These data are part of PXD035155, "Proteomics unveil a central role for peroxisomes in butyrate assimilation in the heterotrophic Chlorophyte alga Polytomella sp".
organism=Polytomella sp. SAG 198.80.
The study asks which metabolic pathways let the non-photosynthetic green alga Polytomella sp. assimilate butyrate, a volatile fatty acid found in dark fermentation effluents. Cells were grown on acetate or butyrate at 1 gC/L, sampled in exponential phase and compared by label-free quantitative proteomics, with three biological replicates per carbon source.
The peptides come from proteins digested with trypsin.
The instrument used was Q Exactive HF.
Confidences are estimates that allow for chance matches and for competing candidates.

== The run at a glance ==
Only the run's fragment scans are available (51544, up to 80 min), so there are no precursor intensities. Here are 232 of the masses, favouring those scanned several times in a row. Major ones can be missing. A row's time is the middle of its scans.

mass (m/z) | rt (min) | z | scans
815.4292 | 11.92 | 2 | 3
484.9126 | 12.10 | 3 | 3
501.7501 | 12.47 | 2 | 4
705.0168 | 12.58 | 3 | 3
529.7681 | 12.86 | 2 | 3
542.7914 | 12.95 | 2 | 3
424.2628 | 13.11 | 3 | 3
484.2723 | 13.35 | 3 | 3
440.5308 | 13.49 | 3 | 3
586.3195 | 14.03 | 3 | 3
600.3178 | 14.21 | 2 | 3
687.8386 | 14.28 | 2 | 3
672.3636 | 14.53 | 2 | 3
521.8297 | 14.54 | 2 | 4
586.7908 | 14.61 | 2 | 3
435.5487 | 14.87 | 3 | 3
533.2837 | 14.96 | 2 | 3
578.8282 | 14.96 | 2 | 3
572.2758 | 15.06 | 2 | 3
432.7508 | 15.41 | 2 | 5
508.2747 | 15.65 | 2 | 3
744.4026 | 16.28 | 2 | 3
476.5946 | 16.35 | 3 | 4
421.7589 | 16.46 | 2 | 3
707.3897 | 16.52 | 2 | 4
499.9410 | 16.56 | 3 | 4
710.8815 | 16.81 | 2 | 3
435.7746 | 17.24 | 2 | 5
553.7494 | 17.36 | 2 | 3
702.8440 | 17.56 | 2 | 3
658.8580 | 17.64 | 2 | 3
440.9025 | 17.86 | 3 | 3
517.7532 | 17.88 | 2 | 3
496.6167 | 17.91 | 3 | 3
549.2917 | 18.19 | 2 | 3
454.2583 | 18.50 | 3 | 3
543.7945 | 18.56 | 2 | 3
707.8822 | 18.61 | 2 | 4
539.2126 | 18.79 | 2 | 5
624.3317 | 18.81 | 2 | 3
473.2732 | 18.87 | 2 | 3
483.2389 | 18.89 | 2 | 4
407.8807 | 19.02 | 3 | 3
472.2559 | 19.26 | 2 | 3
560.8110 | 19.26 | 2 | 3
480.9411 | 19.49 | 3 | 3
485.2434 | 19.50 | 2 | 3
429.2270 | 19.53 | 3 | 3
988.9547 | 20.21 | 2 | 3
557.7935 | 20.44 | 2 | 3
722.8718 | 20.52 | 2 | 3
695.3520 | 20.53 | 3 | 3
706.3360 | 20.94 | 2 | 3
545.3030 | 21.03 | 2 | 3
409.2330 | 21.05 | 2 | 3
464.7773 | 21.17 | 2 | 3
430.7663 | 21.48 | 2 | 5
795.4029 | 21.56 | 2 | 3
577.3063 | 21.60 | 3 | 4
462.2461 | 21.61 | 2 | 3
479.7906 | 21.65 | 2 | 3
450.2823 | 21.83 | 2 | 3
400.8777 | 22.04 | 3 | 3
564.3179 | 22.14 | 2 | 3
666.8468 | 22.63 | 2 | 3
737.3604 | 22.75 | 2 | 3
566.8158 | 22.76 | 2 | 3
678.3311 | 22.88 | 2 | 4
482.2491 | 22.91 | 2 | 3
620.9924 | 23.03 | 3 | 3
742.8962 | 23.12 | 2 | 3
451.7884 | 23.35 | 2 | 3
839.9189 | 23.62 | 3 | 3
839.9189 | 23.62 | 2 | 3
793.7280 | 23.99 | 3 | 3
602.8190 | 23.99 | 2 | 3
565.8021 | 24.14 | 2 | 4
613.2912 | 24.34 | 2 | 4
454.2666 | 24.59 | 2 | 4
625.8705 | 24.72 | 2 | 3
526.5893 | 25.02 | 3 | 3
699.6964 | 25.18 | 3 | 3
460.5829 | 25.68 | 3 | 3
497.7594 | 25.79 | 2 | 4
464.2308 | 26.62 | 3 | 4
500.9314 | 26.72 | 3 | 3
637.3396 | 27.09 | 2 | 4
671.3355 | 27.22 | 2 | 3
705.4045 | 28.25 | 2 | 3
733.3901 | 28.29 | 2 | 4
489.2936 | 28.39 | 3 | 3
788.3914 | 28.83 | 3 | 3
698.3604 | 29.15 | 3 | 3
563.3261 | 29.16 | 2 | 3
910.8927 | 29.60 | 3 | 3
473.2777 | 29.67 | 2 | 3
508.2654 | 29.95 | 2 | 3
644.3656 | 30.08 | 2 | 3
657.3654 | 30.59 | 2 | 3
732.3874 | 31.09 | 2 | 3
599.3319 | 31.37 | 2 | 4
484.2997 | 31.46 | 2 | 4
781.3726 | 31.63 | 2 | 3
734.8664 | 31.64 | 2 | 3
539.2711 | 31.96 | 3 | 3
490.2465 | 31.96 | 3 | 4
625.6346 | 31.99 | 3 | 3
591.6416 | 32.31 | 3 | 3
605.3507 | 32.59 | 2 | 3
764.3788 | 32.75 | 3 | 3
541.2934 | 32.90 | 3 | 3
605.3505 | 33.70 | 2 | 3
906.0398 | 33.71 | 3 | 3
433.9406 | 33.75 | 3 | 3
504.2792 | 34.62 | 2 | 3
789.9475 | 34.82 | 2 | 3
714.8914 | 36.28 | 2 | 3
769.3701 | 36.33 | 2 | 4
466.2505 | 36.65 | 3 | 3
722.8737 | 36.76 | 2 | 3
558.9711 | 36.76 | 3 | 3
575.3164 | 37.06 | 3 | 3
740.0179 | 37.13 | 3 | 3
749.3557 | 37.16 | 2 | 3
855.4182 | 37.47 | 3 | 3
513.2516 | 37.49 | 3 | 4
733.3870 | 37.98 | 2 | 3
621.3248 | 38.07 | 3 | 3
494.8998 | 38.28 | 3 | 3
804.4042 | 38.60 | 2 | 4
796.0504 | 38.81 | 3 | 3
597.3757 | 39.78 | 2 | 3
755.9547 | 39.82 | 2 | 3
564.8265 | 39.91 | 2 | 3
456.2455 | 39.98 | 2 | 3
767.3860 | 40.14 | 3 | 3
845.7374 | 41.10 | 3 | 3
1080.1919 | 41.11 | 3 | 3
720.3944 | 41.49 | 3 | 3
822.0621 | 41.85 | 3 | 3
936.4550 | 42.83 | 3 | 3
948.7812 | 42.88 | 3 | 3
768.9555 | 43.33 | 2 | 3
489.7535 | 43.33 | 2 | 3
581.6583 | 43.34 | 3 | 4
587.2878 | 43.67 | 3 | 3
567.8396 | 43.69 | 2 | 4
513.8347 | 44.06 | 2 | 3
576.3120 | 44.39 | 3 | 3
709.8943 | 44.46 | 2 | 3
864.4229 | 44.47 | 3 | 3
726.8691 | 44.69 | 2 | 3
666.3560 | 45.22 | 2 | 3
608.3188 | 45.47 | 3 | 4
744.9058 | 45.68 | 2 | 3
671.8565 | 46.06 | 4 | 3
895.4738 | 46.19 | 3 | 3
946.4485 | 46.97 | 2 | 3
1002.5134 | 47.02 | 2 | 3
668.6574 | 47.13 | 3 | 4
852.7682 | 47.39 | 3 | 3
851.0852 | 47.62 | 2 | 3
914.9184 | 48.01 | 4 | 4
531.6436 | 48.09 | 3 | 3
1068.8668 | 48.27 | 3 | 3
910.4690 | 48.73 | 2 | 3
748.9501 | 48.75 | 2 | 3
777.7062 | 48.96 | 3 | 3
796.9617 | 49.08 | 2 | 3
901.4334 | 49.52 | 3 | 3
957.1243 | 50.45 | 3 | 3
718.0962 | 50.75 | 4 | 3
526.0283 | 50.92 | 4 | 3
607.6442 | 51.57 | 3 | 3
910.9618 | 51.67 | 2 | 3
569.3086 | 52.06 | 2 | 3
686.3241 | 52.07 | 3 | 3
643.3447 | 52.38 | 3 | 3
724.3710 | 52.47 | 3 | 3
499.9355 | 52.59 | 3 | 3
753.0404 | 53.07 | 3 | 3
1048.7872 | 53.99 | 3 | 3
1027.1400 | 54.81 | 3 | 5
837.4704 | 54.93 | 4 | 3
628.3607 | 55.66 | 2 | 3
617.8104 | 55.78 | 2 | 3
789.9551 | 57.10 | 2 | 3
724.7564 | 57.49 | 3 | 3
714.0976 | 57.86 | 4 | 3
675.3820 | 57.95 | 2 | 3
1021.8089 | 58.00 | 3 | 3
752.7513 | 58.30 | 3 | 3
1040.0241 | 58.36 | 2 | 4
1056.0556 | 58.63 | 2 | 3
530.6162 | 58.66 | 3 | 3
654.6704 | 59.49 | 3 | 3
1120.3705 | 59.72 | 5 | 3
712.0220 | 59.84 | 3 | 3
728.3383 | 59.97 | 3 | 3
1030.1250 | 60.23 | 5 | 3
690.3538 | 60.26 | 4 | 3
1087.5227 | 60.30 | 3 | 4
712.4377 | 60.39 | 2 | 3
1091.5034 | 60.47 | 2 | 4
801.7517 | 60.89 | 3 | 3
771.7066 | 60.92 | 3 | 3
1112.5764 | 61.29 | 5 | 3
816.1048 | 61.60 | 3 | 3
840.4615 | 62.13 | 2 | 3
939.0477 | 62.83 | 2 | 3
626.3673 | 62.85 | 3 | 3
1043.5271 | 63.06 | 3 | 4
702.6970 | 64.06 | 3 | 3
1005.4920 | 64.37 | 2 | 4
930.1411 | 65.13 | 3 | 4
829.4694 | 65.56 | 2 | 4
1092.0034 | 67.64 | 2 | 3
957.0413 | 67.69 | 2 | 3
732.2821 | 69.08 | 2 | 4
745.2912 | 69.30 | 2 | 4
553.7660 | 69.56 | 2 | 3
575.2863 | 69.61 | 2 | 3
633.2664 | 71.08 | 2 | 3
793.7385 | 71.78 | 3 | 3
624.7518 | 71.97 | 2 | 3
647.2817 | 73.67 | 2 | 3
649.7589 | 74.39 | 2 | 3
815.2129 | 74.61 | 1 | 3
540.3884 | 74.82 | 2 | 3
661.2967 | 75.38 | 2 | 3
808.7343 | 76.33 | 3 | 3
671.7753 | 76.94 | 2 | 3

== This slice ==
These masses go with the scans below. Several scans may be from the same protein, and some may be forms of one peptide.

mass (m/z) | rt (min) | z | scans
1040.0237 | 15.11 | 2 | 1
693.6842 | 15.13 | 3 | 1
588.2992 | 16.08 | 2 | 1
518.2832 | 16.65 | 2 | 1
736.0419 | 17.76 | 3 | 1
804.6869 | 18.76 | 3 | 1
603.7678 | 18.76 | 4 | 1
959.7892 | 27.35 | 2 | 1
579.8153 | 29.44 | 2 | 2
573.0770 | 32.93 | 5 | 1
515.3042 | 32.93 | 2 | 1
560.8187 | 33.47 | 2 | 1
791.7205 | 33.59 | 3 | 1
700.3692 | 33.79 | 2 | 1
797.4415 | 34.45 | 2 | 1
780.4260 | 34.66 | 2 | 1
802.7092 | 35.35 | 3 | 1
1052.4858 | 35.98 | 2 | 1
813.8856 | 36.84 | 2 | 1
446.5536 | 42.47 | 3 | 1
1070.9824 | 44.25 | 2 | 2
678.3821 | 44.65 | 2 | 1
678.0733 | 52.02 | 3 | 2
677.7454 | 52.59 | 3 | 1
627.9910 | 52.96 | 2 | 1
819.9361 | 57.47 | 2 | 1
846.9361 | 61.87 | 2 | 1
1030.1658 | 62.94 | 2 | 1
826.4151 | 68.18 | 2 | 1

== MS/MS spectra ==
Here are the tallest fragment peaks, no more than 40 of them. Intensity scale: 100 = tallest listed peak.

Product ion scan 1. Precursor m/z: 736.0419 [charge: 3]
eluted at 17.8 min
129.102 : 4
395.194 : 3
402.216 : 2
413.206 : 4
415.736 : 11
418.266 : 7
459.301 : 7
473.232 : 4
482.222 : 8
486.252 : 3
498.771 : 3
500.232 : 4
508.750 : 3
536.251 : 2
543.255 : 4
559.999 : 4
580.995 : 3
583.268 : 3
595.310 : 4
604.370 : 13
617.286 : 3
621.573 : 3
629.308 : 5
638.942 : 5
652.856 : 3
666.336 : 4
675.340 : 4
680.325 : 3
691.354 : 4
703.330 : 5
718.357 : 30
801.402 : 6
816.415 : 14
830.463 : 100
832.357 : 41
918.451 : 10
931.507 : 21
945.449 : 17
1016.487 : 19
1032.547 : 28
Match: TNTKEEEIASATTPESVSIAK
Probability correct: 0.90
Close rivals: nothing close
Peak identities:
mz,ion
129.102,y1-H2O
413.206,int PESV
415.736,y8²⁺
418.266,y4
473.232,b8²⁺
500.232,b9-NH3²⁺
508.750,b9²⁺
543.255,b10-H2O²⁺
604.370,y6
629.308,b12-H2O²⁺
680.325,b13-NH3²⁺
703.330,b6
830.463,y8
832.357,b7
931.507,y9
945.449,b8
1016.487,b9
1032.547,y10

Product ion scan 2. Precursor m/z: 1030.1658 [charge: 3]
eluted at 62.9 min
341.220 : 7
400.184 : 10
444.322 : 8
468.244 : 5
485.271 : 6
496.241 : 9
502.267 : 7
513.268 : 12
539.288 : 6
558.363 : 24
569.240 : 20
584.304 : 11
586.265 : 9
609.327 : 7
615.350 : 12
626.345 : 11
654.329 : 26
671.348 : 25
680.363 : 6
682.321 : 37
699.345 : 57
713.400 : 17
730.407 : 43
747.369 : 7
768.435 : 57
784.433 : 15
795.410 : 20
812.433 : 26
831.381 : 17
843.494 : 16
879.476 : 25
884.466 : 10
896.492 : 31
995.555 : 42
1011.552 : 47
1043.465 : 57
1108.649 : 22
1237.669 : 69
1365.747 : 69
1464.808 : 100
Match: YDDEDEQNPGSLFIVQELVQGSNLLHK as its M+1 isotope
Probability correct: 0.75
Close rivals: YDDEDEQN(+0.98)PGSLFIVQELVQGSNLLHK (confidence 0.10)
The 1 Da shift has two readings: isotope or deamidation.
Peak identities (top candidate):
mz,ion
502.267,int PGSLF
615.350,int PGSLFI
768.435,y7
879.476,y8-NH3
896.492,y8
995.555,y9
1108.649,y10
1237.669,y11
1365.747,y12
1464.808,y13

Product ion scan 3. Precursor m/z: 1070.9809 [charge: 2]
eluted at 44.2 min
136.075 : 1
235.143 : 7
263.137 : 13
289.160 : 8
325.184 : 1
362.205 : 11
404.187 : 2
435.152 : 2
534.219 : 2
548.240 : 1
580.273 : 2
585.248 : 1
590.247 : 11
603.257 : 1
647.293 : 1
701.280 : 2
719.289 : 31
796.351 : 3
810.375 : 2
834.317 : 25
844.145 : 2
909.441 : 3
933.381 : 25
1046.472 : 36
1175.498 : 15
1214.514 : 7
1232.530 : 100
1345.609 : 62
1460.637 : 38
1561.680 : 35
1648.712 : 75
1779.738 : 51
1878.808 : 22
Match: YVVMSTDLGELVDEGEDNR
Probability correct: 0.99
Close rivals: nothing close
Peak identities:
mz,ion
136.075,imm(Y)
235.143,a2
263.137,b2
289.160,y2
362.205,b3
404.187,y3
435.152,int MSTD
580.273,b5
590.247,y5
701.280,y6-H2O
719.289,y6
796.351,b7
834.317,y7
909.441,b8
933.381,y8
1046.472,y9
1175.498,y10
1214.514,y11-H2O
1232.530,y11
1345.609,y12
1460.637,y13
1561.680,y14
1648.712,y15
1779.738,y16
1878.808,y17

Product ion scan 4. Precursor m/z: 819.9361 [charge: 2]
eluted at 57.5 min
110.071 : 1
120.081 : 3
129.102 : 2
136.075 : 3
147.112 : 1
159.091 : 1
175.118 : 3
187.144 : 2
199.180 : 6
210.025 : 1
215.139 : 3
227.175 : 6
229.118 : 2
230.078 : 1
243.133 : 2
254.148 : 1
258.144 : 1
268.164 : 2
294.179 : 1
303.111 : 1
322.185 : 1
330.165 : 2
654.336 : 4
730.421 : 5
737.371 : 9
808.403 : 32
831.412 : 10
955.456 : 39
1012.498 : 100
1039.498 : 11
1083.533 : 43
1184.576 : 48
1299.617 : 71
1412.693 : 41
Match: LLLDTAGFAAC(+57.02)AIFR
Probability correct: 0.99
Close rivals: nothing close
Peak identities:
mz,ion
120.081,imm(F)
175.118,y1
199.180,a2
227.175,b2
229.118,int LD
303.111,int AAC(+57.02)
322.185,y2
330.165,int LDT
737.371,y6
808.403,y7
1012.498,y9
1083.533,y10
1184.576,y11
1299.617,y12
1412.693,y13

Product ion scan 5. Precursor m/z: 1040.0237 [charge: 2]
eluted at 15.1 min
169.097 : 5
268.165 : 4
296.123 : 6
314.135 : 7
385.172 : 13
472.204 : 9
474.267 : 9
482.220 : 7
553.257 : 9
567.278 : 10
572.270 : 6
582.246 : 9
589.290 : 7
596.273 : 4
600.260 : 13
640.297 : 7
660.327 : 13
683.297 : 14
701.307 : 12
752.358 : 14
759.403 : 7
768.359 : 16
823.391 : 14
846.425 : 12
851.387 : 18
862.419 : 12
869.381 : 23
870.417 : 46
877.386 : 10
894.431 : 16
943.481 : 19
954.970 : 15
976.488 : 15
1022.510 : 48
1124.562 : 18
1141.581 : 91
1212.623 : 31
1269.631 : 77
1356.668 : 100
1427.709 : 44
Match: AVPAPSEASGATPPSVADNAAAK
Probability correct: 0.98
Close rivals: nothing close
Peak identities:
mz,ion
169.097,int PA
268.165,b3
296.123,int PSE-H2O
314.135,int PSE
385.172,int APSE
472.204,int PSEAS
474.267,y5
482.220,int PAPSE
553.257,int PAPSEA
567.278,int PPSVAD
572.270,y6-NH3
589.290,y6
660.327,y7
759.403,y8
846.425,y9
862.419,y19-NH3²⁺
943.481,y10
954.970,y21²⁺
1022.510,y11-H2O
1124.562,y12-NH3
1141.581,y12
1212.623,y13
1269.631,y14
1356.668,y15
1427.709,y16

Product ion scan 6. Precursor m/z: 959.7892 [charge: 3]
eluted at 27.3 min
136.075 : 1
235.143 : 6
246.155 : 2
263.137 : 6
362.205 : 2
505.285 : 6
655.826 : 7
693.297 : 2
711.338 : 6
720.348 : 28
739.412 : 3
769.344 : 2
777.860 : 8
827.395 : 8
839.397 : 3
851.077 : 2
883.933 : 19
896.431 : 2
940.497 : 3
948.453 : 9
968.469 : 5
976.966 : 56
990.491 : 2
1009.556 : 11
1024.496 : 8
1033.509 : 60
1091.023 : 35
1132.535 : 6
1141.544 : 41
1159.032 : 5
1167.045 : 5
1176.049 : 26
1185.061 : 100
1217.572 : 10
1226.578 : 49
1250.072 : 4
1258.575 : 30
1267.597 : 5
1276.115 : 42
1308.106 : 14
Match: YVVM(+15.99)STDLGELVDEGEDNRHKVEAR
Probability correct: 0.99
Close rivals: nothing close
Peak identities:
mz,ion
136.075,imm(Y)
235.143,a2
246.155,y2
263.137,b2
362.205,b3
505.285,y8²⁺
655.826,y11²⁺
711.338,y12-H2O²⁺
720.348,y12²⁺
739.412,y6
769.344,y13-NH3²⁺
777.860,y13²⁺
827.395,y14²⁺
883.933,y15²⁺
948.453,y16²⁺
976.966,y17²⁺
1009.556,y8
1024.496,y18-H2O²⁺
1033.509,y18²⁺
1091.023,y19²⁺
1132.535,y20-H2O²⁺
1141.544,y20²⁺
1176.049,y21-H2O²⁺
1185.061,y21²⁺
1226.578,y22-CH4SO²⁺
1250.072,y22-NH3²⁺
1258.575,y22²⁺
1276.115,y23-CH4SO²⁺
1308.106,y23²⁺

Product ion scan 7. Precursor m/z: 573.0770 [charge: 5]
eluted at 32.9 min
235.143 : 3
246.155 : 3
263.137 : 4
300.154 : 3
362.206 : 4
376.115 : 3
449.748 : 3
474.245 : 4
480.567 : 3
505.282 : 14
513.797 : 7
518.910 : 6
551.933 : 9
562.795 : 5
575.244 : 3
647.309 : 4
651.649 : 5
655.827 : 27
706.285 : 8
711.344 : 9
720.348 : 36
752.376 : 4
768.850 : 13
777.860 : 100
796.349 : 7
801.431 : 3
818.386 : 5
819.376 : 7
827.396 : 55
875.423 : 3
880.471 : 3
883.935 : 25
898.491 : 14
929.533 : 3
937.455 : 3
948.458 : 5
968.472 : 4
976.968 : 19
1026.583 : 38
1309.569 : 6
Against scan 6, the neutral mass is about 16.00 Da lighter. The peaks in common include that scan's y8²⁺, y11²⁺, y12²⁺, y13²⁺, y14²⁺, y15²⁺, y16²⁺ and y17²⁺.
Match: YVVMSTDLGELVDEGEDNRHKVEAR
Probability correct: 0.99
Close rivals: nothing close
Peak identities:
mz,ion
235.143,a2
246.155,y2
263.137,b2
300.154,int LGE
362.206,b3
480.567,y12³⁺
505.282,y8²⁺
518.910,y13³⁺
551.933,y14³⁺
562.795,y9²⁺
647.309,y11-NH3²⁺
651.649,y17³⁺
655.827,y11²⁺
711.344,y12-H2O²⁺
720.348,y12²⁺
768.850,y13-H2O²⁺
777.860,y13²⁺
796.349,b7
818.386,y14-H2O²⁺
827.396,y14²⁺
875.423,y15-NH3²⁺
883.935,y15²⁺
948.458,y16²⁺
976.968,y17²⁺

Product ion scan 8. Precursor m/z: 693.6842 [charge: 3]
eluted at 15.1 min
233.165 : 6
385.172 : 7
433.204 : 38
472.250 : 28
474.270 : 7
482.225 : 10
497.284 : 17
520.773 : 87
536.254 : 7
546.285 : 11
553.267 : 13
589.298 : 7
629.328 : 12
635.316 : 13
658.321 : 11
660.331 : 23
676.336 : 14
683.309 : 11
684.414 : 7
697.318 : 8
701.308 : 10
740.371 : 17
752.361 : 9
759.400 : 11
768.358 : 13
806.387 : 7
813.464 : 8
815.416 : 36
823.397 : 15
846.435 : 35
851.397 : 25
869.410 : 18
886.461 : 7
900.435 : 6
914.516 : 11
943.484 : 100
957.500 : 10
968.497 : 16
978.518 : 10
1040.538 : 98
Same neutral mass as scan 5, at another charge and at about the same time. The peaks in common include that scan's y5, y6, y7, y8, y9 and y10.
Match: AVPAPSEASGATPPSVADNAAAK
Probability correct: 0.90
Close rivals: nothing close
Peak identities:
mz,ion
385.172,int APSE
472.250,y10²⁺
474.270,y5
482.225,int PAPSE
520.773,y11²⁺
589.298,y6
660.331,y7
759.400,y8
846.435,y9
943.484,y10
1040.538,y11

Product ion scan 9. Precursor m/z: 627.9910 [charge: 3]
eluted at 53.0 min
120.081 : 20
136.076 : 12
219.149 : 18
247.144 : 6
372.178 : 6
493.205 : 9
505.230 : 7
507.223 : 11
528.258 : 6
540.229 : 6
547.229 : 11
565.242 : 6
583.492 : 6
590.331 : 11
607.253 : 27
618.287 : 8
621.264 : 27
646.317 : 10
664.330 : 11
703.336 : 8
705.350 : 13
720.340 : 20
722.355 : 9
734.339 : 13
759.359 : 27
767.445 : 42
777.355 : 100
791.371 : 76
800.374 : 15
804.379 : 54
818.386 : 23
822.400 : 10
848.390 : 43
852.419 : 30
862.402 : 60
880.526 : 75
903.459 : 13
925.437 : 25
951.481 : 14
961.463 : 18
Match: DKESSALSIVFDASWVK
Probability correct: 0.90
Close rivals: nothing close
Peak identities:
mz,ion
120.081,imm(F)
547.229,b5
590.331,y5
705.350,y6
800.374,b8-H2O
818.386,b8
852.419,y7
951.481,y8

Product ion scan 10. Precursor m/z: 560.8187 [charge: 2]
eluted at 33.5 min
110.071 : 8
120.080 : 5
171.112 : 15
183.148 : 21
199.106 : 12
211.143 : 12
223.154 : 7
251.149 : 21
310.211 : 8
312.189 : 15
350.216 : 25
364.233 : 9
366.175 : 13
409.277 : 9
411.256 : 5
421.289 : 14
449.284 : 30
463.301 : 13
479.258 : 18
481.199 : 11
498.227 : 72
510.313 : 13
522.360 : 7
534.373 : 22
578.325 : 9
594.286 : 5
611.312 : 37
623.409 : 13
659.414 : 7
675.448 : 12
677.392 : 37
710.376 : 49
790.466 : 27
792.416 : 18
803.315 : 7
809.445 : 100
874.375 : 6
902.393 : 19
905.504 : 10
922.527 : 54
Match: TPIVVLHLDN
Probability correct: 0.99
Close rivals: nothing close
Peak identities:
mz,ion
110.071,imm(H)
171.112,a2
183.148,int PI-CO
199.106,b2
211.143,int PI
223.154,int LH-CO
251.149,int LH
310.211,int PIV
312.189,b3
350.216,int VLH
364.233,int LHL
366.175,int HLD
409.277,int PIVV
411.256,b4
449.284,int VVLH
463.301,int VLHL
479.258,int LHLD
481.199,y4-NH3
498.227,y4
522.360,int PIVVL
594.286,y5-NH3
611.312,y5
623.409,b6
659.414,int PIVVLH
710.376,y6
792.416,y7-NH3
809.445,y7
905.504,y8-NH3
922.527,y8

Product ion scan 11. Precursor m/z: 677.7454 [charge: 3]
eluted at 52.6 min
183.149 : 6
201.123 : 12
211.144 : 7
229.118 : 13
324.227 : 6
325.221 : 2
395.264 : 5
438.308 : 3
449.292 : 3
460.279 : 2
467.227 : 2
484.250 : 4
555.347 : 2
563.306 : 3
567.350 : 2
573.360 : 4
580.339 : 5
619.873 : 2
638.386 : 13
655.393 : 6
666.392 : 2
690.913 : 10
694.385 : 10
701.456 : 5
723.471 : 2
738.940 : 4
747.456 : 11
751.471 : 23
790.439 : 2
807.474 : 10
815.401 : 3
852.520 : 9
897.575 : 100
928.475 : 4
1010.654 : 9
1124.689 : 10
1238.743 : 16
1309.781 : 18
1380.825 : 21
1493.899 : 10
Match: DLVPLLAANNIPVKIEAIK
Probability correct: 0.99
Close rivals: nothing close
Peak identities:
mz,ion
183.149,int PL-CO
201.123,a2
211.144,int PL
229.118,b2
324.227,int PLL
325.221,int PVK
395.264,int PLLA
438.308,int IPVK
449.292,y8²⁺
460.279,y4
555.347,y5-H2O
567.350,int PVKIE
573.360,y5
619.873,y11²⁺
638.386,int PVKIEA
655.393,y12²⁺
690.913,y13²⁺
701.456,y6
738.940,y14-NH3²⁺
747.456,y14²⁺
852.520,y16²⁺
897.575,y8
1010.654,y9
1124.689,y10
1238.743,y11
1309.781,y12
1380.825,y13
1493.899,y14

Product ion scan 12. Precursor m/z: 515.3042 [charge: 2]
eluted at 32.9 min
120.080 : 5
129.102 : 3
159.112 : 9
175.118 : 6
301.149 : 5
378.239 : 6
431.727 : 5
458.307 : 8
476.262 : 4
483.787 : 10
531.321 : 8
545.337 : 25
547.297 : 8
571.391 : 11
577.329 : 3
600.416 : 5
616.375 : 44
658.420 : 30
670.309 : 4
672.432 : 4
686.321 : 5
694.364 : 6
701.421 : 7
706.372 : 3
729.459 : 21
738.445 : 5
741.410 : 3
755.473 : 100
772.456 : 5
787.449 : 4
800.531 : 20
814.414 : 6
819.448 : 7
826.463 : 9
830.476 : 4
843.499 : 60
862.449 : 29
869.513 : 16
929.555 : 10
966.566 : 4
Match: SVNLASLVAR
Probability correct: 0.99
Close rivals: nothing close
Peak identities:
mz,ion
159.112,a2
175.118,y1
301.149,b3
458.307,y4
545.337,y5
616.375,y6
729.459,y7
843.499,y8

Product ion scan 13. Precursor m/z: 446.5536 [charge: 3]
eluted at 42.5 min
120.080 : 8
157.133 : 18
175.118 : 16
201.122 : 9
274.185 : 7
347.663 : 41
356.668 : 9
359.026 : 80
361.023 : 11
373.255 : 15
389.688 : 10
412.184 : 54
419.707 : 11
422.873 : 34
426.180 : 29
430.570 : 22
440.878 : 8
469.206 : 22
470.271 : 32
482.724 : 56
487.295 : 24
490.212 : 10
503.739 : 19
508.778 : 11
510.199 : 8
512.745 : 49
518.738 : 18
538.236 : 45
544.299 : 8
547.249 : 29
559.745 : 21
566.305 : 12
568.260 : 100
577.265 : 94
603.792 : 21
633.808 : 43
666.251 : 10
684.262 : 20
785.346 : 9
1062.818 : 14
Match: AIEWAIENVVR, carrying a calcium ion in place of two protons (+37.947 Da) at an undetermined site
Probability correct: 0.90
Close rivals: nothing close
Peak identities:
mz,ion
157.133,a2
175.118,y1
274.185,y2
373.255,y3
419.707,y7²⁺
422.873,y10³⁺
440.878,p-NH3³⁺
470.271,y4-NH3
487.295,y4
503.739,y8-H2O²⁺
512.745,y8²⁺
568.260,y9-H2O²⁺
577.265,y9²⁺
633.808,y10²⁺

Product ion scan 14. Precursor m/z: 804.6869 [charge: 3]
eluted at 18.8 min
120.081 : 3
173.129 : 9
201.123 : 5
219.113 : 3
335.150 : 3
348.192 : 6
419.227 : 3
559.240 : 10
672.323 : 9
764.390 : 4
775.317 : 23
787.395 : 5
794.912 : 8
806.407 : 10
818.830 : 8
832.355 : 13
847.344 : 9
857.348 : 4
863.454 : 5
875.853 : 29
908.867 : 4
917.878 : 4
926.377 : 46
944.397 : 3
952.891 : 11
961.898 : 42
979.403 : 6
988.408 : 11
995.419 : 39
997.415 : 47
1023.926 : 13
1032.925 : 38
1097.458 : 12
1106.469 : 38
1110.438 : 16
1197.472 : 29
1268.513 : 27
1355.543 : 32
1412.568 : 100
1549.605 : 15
Match: SIFAAATGGSHGSASDYC(+57.02)LSHC(+57.02)R
Probability correct: 0.99
Close rivals: nothing close
Peak identities:
mz,ion
120.081,imm(F)
173.129,a2
201.123,b2
219.113,int FA
335.150,y2
348.192,b3
419.227,b4
559.240,y4
672.323,y5
775.317,y13²⁺
818.830,y14²⁺
832.355,y6
847.344,y15²⁺
875.853,y16²⁺
926.377,y17²⁺
952.891,y18-H2O²⁺
961.898,y18²⁺
988.408,y19-H2O²⁺
995.419,y7
997.415,y19²⁺
1023.926,y20-H2O²⁺
1032.925,y20²⁺
1097.458,y21-H2O²⁺
1106.469,y21²⁺
1110.438,y8
1197.472,y9
1268.513,y10
1355.543,y11
1412.568,y12

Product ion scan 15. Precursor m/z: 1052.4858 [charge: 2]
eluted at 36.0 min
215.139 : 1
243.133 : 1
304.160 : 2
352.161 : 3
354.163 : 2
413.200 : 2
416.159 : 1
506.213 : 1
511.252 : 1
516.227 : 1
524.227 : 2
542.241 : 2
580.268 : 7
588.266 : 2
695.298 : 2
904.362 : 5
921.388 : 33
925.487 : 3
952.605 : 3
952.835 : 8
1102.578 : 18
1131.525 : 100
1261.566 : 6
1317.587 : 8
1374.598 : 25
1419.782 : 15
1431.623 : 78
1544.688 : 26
Match: ELESTLGGGEPLPEDFEER
Probability correct: 0.99
Close rivals: nothing close
Peak identities:
mz,ion
215.139,a2
243.133,b2
304.160,y2
354.163,b3-H2O
542.241,b5-H2O
580.268,y4
695.298,y5
904.362,y7-NH3
921.388,y7
1131.525,y9
1317.587,y11
1374.598,y12
1431.623,y13

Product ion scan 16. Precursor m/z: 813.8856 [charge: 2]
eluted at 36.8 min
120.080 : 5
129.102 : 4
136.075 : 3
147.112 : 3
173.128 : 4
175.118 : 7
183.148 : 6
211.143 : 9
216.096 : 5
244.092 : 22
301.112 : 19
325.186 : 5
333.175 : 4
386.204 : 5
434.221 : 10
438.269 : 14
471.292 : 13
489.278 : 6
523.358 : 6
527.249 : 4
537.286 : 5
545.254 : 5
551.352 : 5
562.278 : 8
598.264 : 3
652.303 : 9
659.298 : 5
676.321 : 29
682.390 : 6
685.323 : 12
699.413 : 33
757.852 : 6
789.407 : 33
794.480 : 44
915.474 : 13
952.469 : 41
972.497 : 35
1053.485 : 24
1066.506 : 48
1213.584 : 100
Match: NEGIFNYLNQTGEK
Probability correct: 0.99
Close rivals: nothing close
Peak identities:
mz,ion
120.080,imm(F)
129.102,y1-H2O
136.075,imm(Y)
147.112,y1
216.096,a2
244.092,b2
301.112,b3
333.175,y3
386.204,y7-H2O²⁺
434.221,y4
545.254,y5-NH3
562.278,y5
659.298,y6-NH3
676.321,y6
789.407,y7
952.469,y8
1066.506,y9
1213.584,y10

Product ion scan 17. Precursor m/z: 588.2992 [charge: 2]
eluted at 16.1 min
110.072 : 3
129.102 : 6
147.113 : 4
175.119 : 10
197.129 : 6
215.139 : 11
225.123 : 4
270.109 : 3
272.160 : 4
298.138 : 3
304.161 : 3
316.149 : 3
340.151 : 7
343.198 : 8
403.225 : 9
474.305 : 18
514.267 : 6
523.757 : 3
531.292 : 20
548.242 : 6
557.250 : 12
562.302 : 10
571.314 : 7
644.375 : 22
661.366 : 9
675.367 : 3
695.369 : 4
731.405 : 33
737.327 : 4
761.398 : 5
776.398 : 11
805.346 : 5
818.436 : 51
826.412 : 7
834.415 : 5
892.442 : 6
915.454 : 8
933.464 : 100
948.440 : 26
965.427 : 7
Match: ELDSSLQVER
Probability correct: 0.99
Close rivals: nothing close
Peak identities:
mz,ion
175.119,y1
215.139,a2
225.123,b2-H2O
298.138,int LDS-H2O
304.161,y2
316.149,int LDS
340.151,b3-H2O
514.267,y4-NH3
531.292,y4
644.375,y5
731.405,y6
818.436,y7
915.454,y8-H2O
933.464,y8

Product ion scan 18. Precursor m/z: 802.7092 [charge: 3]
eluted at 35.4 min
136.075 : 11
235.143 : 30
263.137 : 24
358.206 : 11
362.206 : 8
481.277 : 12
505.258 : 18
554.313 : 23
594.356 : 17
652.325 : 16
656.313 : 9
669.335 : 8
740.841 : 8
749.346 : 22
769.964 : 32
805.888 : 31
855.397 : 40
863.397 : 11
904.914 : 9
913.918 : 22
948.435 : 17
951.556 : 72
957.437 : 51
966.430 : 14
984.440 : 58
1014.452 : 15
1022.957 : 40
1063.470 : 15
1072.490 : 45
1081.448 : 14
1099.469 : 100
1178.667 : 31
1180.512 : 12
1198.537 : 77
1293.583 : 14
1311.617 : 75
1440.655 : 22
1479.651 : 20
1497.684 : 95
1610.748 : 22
Compared with scan 3, the neutral mass is about 265.16 Da heavier. The peaks in common include scan 3's b2 and b3. Shifted by that mass: scan 3's y2 to 554.313 (y4 here), y3 to 669.335 (y5 here), y5 to 855.397 (y7 here), y6 to 984.440 (y8 here), y7 to 1099.469 (y9 here).
Match: YVVMSTDLGELVDEGEDNRHK
Probability correct: 0.99
Close rivals: nothing close
Peak identities:
mz,ion
136.075,imm(Y)
235.143,a2
263.137,b2
362.206,b3
554.313,y4
656.313,y11²⁺
669.335,y5
740.841,y13-NH3²⁺
749.346,y13²⁺
805.888,y14²⁺
855.397,y7
863.397,y15²⁺
904.914,y16-H2O²⁺
913.918,y16²⁺
948.435,b9-H2O
957.437,y17²⁺
966.430,y8-H2O
984.440,y8
1014.452,y18-NH3²⁺
1022.957,y18²⁺
1063.470,y19-H2O²⁺
1072.490,y19²⁺
1081.448,y9-H2O
1099.469,y9
1180.512,y10-H2O
1198.537,y10
1311.617,y11
1440.655,y12
1479.651,y13-H2O
1497.684,y13
1610.748,y14

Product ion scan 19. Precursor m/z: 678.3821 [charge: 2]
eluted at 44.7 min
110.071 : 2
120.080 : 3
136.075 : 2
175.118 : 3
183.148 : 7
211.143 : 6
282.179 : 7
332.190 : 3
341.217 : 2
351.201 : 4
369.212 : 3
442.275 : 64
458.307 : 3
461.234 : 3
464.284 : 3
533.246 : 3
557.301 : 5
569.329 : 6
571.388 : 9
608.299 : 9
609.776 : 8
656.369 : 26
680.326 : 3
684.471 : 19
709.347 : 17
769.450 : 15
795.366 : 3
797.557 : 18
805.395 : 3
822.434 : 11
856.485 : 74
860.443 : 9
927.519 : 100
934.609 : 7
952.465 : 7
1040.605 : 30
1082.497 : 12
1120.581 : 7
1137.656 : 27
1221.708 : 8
Match: FAPLASIVDPAVR
Probability correct: 0.99
Close rivals: nothing close
Peak identities:
mz,ion
120.080,imm(F)
175.118,y1
183.148,int PL-CO
211.143,int PL
282.179,int APL
369.212,int PLAS
442.275,y4
557.301,y5
569.329,y11²⁺
656.369,y6
769.450,y7
856.485,y8
927.519,y9
1040.605,y10
1137.656,y11
Likely interfering peptide: AGLSSLYQDGSMLTFEGQK, 3+, precursor 677.99. Ions: y3 332.190, y4 461.234, y5 608.299, y6 709.347, y7 822.434

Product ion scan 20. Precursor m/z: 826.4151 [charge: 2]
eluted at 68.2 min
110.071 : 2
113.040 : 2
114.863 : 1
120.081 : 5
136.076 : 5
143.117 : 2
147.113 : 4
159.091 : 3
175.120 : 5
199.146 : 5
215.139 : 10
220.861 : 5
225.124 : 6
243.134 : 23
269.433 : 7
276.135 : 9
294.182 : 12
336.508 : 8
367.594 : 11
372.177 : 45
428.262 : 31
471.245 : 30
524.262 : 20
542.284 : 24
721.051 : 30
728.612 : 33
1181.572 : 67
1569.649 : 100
Match: no reliable match

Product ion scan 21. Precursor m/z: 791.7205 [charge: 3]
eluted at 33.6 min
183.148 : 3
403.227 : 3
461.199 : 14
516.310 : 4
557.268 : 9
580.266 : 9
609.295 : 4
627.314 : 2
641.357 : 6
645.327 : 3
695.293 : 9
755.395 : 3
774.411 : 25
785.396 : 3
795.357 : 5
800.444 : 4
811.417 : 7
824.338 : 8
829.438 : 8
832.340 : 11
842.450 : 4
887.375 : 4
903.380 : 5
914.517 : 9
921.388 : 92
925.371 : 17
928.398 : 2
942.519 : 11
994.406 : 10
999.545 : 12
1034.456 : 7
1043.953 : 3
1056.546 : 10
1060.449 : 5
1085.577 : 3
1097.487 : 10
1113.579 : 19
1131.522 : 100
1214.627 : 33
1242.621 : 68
Compared with scan 15, this peptide measures about 269.18 Da heavier. The peaks in common include that scan's y4, y5, y7 and y9.
Match: IRELESTLGGGEPLPEDFEER
Probability correct: 0.99
Close rivals: nothing close
Peak identities:
mz,ion
461.199,y7²⁺
557.268,y9-H2O²⁺
580.266,y4
641.357,b5
695.293,y5
811.417,b7-H2O
824.338,y6
829.438,b7
903.380,y7-H2O
921.388,y7
942.519,b8
999.545,b9
1056.546,b10
1113.579,b11
1131.522,y9
1214.627,a12
1242.621,b12

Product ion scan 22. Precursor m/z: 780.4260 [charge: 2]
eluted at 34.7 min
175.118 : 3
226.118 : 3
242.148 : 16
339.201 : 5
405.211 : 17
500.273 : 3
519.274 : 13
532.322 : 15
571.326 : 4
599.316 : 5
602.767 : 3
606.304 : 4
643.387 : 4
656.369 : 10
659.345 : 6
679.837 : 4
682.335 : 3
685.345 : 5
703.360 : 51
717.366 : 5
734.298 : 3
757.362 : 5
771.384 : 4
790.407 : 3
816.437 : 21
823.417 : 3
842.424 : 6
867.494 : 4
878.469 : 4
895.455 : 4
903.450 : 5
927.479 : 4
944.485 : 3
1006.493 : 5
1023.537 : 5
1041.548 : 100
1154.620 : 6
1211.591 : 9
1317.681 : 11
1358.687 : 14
Match: LQYLPQLPSPTSSK as its M+1 isotope
Probability correct: 0.99
Close rivals: nothing close
Peak identities:
mz,ion
226.118,int PQ
242.148,b2
339.201,int LPQ
405.211,b3
500.273,b4-H2O
519.274,y5
606.304,y6
659.345,y12²⁺
685.345,y7-H2O
703.360,y7
816.437,y8
927.479,y9-NH3
944.485,y9
1023.537,b9-NH3
1041.548,y10
1154.620,y11
1317.681,y12

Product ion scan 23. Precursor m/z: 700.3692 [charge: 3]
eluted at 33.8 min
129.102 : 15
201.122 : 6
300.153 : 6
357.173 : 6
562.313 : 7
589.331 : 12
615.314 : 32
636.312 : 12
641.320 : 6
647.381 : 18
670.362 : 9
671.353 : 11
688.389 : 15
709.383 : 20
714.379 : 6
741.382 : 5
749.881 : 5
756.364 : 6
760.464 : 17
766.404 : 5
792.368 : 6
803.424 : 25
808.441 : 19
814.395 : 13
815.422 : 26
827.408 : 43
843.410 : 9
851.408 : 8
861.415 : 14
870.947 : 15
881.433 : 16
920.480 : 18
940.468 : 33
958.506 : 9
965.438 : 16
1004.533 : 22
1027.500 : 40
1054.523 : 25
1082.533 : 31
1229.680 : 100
Match: DLKLENIMLSHDVGGGTVAK as its M+2 isotope
Probability correct: 0.90
Close rivals: nothing close
Peak identities:
mz,ion
129.102,y1-H2O
201.122,a2
357.173,int LEN
589.331,y7
636.312,y13²⁺
671.353,y8-NH3
688.389,y8
749.881,y15²⁺
803.424,y9
808.441,b7-H2O
814.395,y16²⁺
870.947,y17²⁺
940.468,y10
1027.500,y11

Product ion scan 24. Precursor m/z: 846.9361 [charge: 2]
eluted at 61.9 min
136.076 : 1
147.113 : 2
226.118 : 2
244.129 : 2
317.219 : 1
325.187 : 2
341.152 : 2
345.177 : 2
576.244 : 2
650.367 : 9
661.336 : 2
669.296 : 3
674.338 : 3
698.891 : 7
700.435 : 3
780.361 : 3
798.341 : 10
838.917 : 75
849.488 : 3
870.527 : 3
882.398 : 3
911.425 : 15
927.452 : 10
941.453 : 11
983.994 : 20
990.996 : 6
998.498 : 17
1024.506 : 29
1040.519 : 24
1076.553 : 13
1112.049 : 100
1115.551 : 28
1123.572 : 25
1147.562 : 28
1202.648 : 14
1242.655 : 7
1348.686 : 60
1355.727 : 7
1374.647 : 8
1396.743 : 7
Match: SGVTPQVLIESMFER
Probability correct: 0.99
Close rivals: nothing close
Peak identities:
mz,ion
226.118,b3-H2O
244.129,b3
325.187,int PQV
345.177,b4
669.296,y5
798.341,y6
911.425,y7
1024.506,y8
1123.572,y9
1242.655,b12
1348.686,y11

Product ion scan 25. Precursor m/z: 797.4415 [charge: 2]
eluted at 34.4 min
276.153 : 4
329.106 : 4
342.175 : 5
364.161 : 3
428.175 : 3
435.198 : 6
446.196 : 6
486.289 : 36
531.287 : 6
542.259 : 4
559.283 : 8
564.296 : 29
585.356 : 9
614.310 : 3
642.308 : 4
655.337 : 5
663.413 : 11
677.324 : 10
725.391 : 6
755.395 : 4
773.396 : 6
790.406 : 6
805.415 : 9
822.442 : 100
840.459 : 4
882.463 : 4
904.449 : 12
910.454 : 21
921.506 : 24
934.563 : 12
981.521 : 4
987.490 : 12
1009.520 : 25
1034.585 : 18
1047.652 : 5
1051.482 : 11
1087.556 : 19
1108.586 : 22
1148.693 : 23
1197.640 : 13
Match: SGDSVTLLHVVPLEK
Probability correct: 0.99
Close rivals: nothing close
Peak identities:
mz,ion
276.153,y2
329.106,b4-H2O
428.175,b5-H2O
486.289,y4
585.356,y5
642.308,b7-H2O
755.395,b8-H2O
773.396,b8
882.463,a9
910.454,b9
934.563,y8
981.521,a10
1009.520,b10
1047.652,y9
1108.586,b11
1148.693,y10
Likely interfering peptide: VNAGVVM(+15.99)NLIEAC(+57.02)GK, 2+, precursor 795.90. Ions: b4 342.175, y3 364.161, y4 435.198, y6 677.324, y7 790.406, y8 904.449, y9 1051.482

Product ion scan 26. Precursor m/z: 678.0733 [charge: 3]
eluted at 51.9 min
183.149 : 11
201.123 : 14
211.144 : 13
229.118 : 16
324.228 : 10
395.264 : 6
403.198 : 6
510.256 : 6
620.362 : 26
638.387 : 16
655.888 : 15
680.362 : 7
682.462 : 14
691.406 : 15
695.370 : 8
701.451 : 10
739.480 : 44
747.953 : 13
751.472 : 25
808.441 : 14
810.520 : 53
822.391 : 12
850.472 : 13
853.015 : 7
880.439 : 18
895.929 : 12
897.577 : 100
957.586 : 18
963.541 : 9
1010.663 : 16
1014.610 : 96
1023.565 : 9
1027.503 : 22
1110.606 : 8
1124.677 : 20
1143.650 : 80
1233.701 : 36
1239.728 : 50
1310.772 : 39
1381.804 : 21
Compared with scan 11, this peptide measures about 0.98 Da heavier. The peaks in common include scan 11's b2, y6, y8 and y9. Shifted by that mass, divided by the ion's charge: that scan's y11 to 1239.728, y11²⁺ to 620.362, y12 to 1310.772, y12²⁺ to 655.888, y13 to 1381.804.
Match: DLVPLLAAN(+0.98)NIPVKIEAIK
Probability correct: 0.60
Close rivals: DLVPLLAANN(+0.98)IPVKIEAIK (confidence 0.40)
Positional isomers that this scan does not fully resolve.
Peak identities (top candidate):
mz,ion
201.123,a2
229.118,b2
324.228,int PLL
395.264,int PLLA
620.362,y11²⁺
638.387,int PVKIEA
655.888,y12²⁺
691.406,y13²⁺
701.451,y6
747.953,y14²⁺
853.015,y16²⁺
897.577,y8
1010.663,y9
1239.728,y11
1310.772,y12
1381.804,y13

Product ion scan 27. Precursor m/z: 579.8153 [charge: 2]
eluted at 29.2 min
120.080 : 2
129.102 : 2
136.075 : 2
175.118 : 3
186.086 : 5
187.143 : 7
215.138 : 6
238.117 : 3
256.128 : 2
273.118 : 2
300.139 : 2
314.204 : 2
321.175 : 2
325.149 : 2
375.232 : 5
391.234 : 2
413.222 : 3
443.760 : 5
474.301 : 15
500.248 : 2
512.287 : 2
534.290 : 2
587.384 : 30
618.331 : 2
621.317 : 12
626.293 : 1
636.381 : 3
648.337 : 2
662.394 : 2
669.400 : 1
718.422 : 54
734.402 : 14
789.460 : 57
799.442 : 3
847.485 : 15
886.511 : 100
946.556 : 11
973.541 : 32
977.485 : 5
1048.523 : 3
Match: ANSPAMLVLSR
Probability correct: 0.99
Close rivals: nothing close
Peak identities:
mz,ion
175.118,y1
186.086,b2
238.117,int SPA-H2O
256.128,int SPA
273.118,b3
375.232,y3
413.222,int PAML
443.760,y8²⁺
474.301,y4
512.287,int PAMLV
587.384,y5
718.422,y6
789.460,y7
886.511,y8
973.541,y9

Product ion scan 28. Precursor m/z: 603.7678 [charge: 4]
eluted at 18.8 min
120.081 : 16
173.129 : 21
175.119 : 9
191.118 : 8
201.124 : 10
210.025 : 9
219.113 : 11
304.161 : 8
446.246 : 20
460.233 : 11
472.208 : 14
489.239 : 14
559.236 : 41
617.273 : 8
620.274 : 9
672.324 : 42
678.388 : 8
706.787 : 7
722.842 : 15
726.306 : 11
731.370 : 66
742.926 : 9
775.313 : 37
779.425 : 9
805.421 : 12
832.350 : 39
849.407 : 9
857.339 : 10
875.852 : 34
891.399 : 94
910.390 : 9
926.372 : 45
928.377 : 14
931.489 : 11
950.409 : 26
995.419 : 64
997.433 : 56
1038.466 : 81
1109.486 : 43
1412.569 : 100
The same neutral mass as scan 14, in a different charge state and at about the same time. Shared peaks include scan 14's y4, y5, y6, y7, y12, y13²⁺, y16²⁺ and y17²⁺.
Match: SIFAAATGGSHGSASDYC(+57.02)LSHC(+57.02)R
Probability correct: 0.99
Close rivals: nothing close
Peak identities:
mz,ion
120.081,imm(F)
173.129,a2
175.119,y1
191.118,int FA-CO
201.124,b2
219.113,int FA
472.208,y3
559.236,y4
672.324,y5
706.787,y12²⁺
775.313,y13²⁺
832.350,y6
875.852,y16²⁺
926.372,y17²⁺
995.419,y7
1412.569,y12

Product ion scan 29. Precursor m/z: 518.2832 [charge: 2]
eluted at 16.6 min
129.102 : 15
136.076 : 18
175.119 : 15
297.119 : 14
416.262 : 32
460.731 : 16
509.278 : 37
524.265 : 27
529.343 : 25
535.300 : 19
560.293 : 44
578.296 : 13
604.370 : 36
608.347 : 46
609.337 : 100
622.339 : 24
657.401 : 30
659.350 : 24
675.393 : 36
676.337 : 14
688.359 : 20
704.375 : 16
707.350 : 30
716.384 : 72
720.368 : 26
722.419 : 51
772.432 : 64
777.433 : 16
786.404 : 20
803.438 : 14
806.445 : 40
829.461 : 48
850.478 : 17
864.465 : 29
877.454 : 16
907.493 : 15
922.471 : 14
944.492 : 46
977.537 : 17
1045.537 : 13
Match: QGQLGYTLR
Probability correct: 0.99
Close rivals: nothing close
Peak identities:
mz,ion
136.076,imm(Y)
175.119,y1
297.119,b3-NH3
509.278,p-H2O²⁺
609.337,y5
722.419,y6
850.478,y7
907.493,y8

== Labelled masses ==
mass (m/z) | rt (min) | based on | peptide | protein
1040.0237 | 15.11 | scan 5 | AVPAPSEASGATPPSVADNAAAK | Uncharacterized protein (A0A7S0YQZ0)
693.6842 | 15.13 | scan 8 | AVPAPSEASGATPPSVADNAAAK | Uncharacterized protein (A0A7S0YQZ0)
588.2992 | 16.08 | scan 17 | ELDSSLQVER | Uncharacterized protein (A0A7S0UQ91)
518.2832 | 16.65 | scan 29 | QGQLGYTLR | Uncharacterized protein (A0A7S0YQZ0)
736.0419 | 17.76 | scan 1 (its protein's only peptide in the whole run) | TNTKEEEIASATTPESVSIAK | Anticodon-binding domain-containing protein (A0A7S0YH43) (rests on one peptide)
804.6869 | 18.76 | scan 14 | SIFAAATGGSHGSASDYC(+57.02)LSHC(+57.02)R | UspA domain-containing protein (A0A7S0VC41)
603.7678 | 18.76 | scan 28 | SIFAAATGGSHGSASDYC(+57.02)LSHC(+57.02)R | UspA domain-containing protein (A0A7S0VC41)
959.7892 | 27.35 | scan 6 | YVVM(+15.99)STDLGELVDEGEDNRHKVEAR | UspA domain-containing protein (A0A7S0VC41)
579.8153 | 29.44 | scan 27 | ANSPAMLVLSR | UspA domain-containing protein (A0A7S0VC41)
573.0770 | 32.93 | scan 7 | YVVMSTDLGELVDEGEDNRHKVEAR | UspA domain-containing protein (A0A7S0VC41)
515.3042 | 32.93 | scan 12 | SVNLASLVAR | Uncharacterized protein (A0A7S0YQZ0)
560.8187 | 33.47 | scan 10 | TPIVVLHLDN | UspA domain-containing protein (A0A7S0VC41)
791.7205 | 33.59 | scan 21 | IRELESTLGGGEPLPEDFEER | Aminoglycoside phosphotransferase domain-containing protein (A0A7S0Y9Z9)
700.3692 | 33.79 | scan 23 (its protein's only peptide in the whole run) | DLKLENIMLSHDVGGGTVAK as its M+2 isotope | Protein kinase domain-containing protein (A0A7S0V3Z1) (rests on one peptide)
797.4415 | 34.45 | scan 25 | SGDSVTLLHVVPLEK | UspA domain-containing protein (A0A7S0VC41)
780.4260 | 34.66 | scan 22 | LQYLPQLPSPTSSK as its M+1 isotope | Uncharacterized protein (A0A7S0YQZ0)
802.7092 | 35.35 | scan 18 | YVVMSTDLGELVDEGEDNRHK | UspA domain-containing protein (A0A7S0VC41)
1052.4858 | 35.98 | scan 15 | ELESTLGGGEPLPEDFEER | Aminoglycoside phosphotransferase domain-containing protein (A0A7S0Y9Z9)
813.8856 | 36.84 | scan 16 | NEGIFNYLNQTGEK | Uncharacterized protein (A0A7S0YQZ0)
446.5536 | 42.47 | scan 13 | AIEWAIENVVR and a calcium ion in place of two protons (+37.947 Da), position not fixed by the fragments | UspA domain-containing protein (A0A7S0VC41)
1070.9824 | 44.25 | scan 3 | YVVMSTDLGELVDEGEDNR | UspA domain-containing protein (A0A7S0VC41)
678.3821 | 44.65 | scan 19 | FAPLASIVDPAVR | Aminoglycoside phosphotransferase domain-containing protein (A0A7S0Y9Z9)
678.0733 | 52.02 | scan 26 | DLVPLLAAN(+0.98)NIPVKIEAIK (site uncertain) | UspA domain-containing protein (A0A7S0VC41)
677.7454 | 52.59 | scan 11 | DLVPLLAANNIPVKIEAIK | UspA domain-containing protein (A0A7S0VC41)
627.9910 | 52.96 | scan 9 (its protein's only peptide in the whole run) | DKESSALSIVFDASWVK | Protein kinase domain-containing protein (A0A7S0V3Z1) (rests on one peptide)
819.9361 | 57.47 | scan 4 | LLLDTAGFAAC(+57.02)AIFR | Aminoglycoside phosphotransferase domain-containing protein (A0A7S0Y9Z9)
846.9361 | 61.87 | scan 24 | SGVTPQVLIESMFER | Uncharacterized protein (A0A7S0UQ91)
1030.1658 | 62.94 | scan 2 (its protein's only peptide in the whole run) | YDDEDEQNPGSLFIVQELVQGSNLLHK as its M+1 isotope (uncertain) | Protein kinase domain-containing protein (A0A7S0V3Z1) (rests on one peptide)
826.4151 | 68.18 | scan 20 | no label | -

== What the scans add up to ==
- Scans 2, 9 and 23: 3 peptides of Protein kinase domain-containing protein (PPAR00522_LOCUS12463, A0A7S0V3Z1, Polytomella parva). These scans cover residues 78-94, 166-192 and 238-257 of its 352 residues.
- Scans 3, 6, 7, 10, 11, 13, 14, 18, 25, 26, 27 and 28: 9 peptides of UspA domain-containing protein (PPAR00522_LOCUS14004, A0A7S0VC41, Polytomella parva). These scans cover residues 18-68, 76-94, 110-120 and 133-165 of its 165 residues.
- Scans 4, 15, 19 and 21: 4 peptides of Aminoglycoside phosphotransferase domain-containing protein (PPAR00522_LOCUS1400, A0A7S0Y9Z9, Polytomella parva). These scans cover residues 144-179 and 187-199 of its 267 residues.
- Scans 5, 8, 12, 16, 22 and 29: 5 peptides of Uncharacterized protein (PPAR00522_LOCUS19898, A0A7S0YQZ0, Polytomella parva). These scans cover residues 32-45, 143-156, 307-315, 381-390 and 395-417 of its 506 residues.
- Scans 17 and 24: 2 peptides of Uncharacterized protein (PPAR00522_LOCUS5344, A0A7S0UQ91, Polytomella parva). These scans cover residues 200-209 and 213-227 of its 288 residues.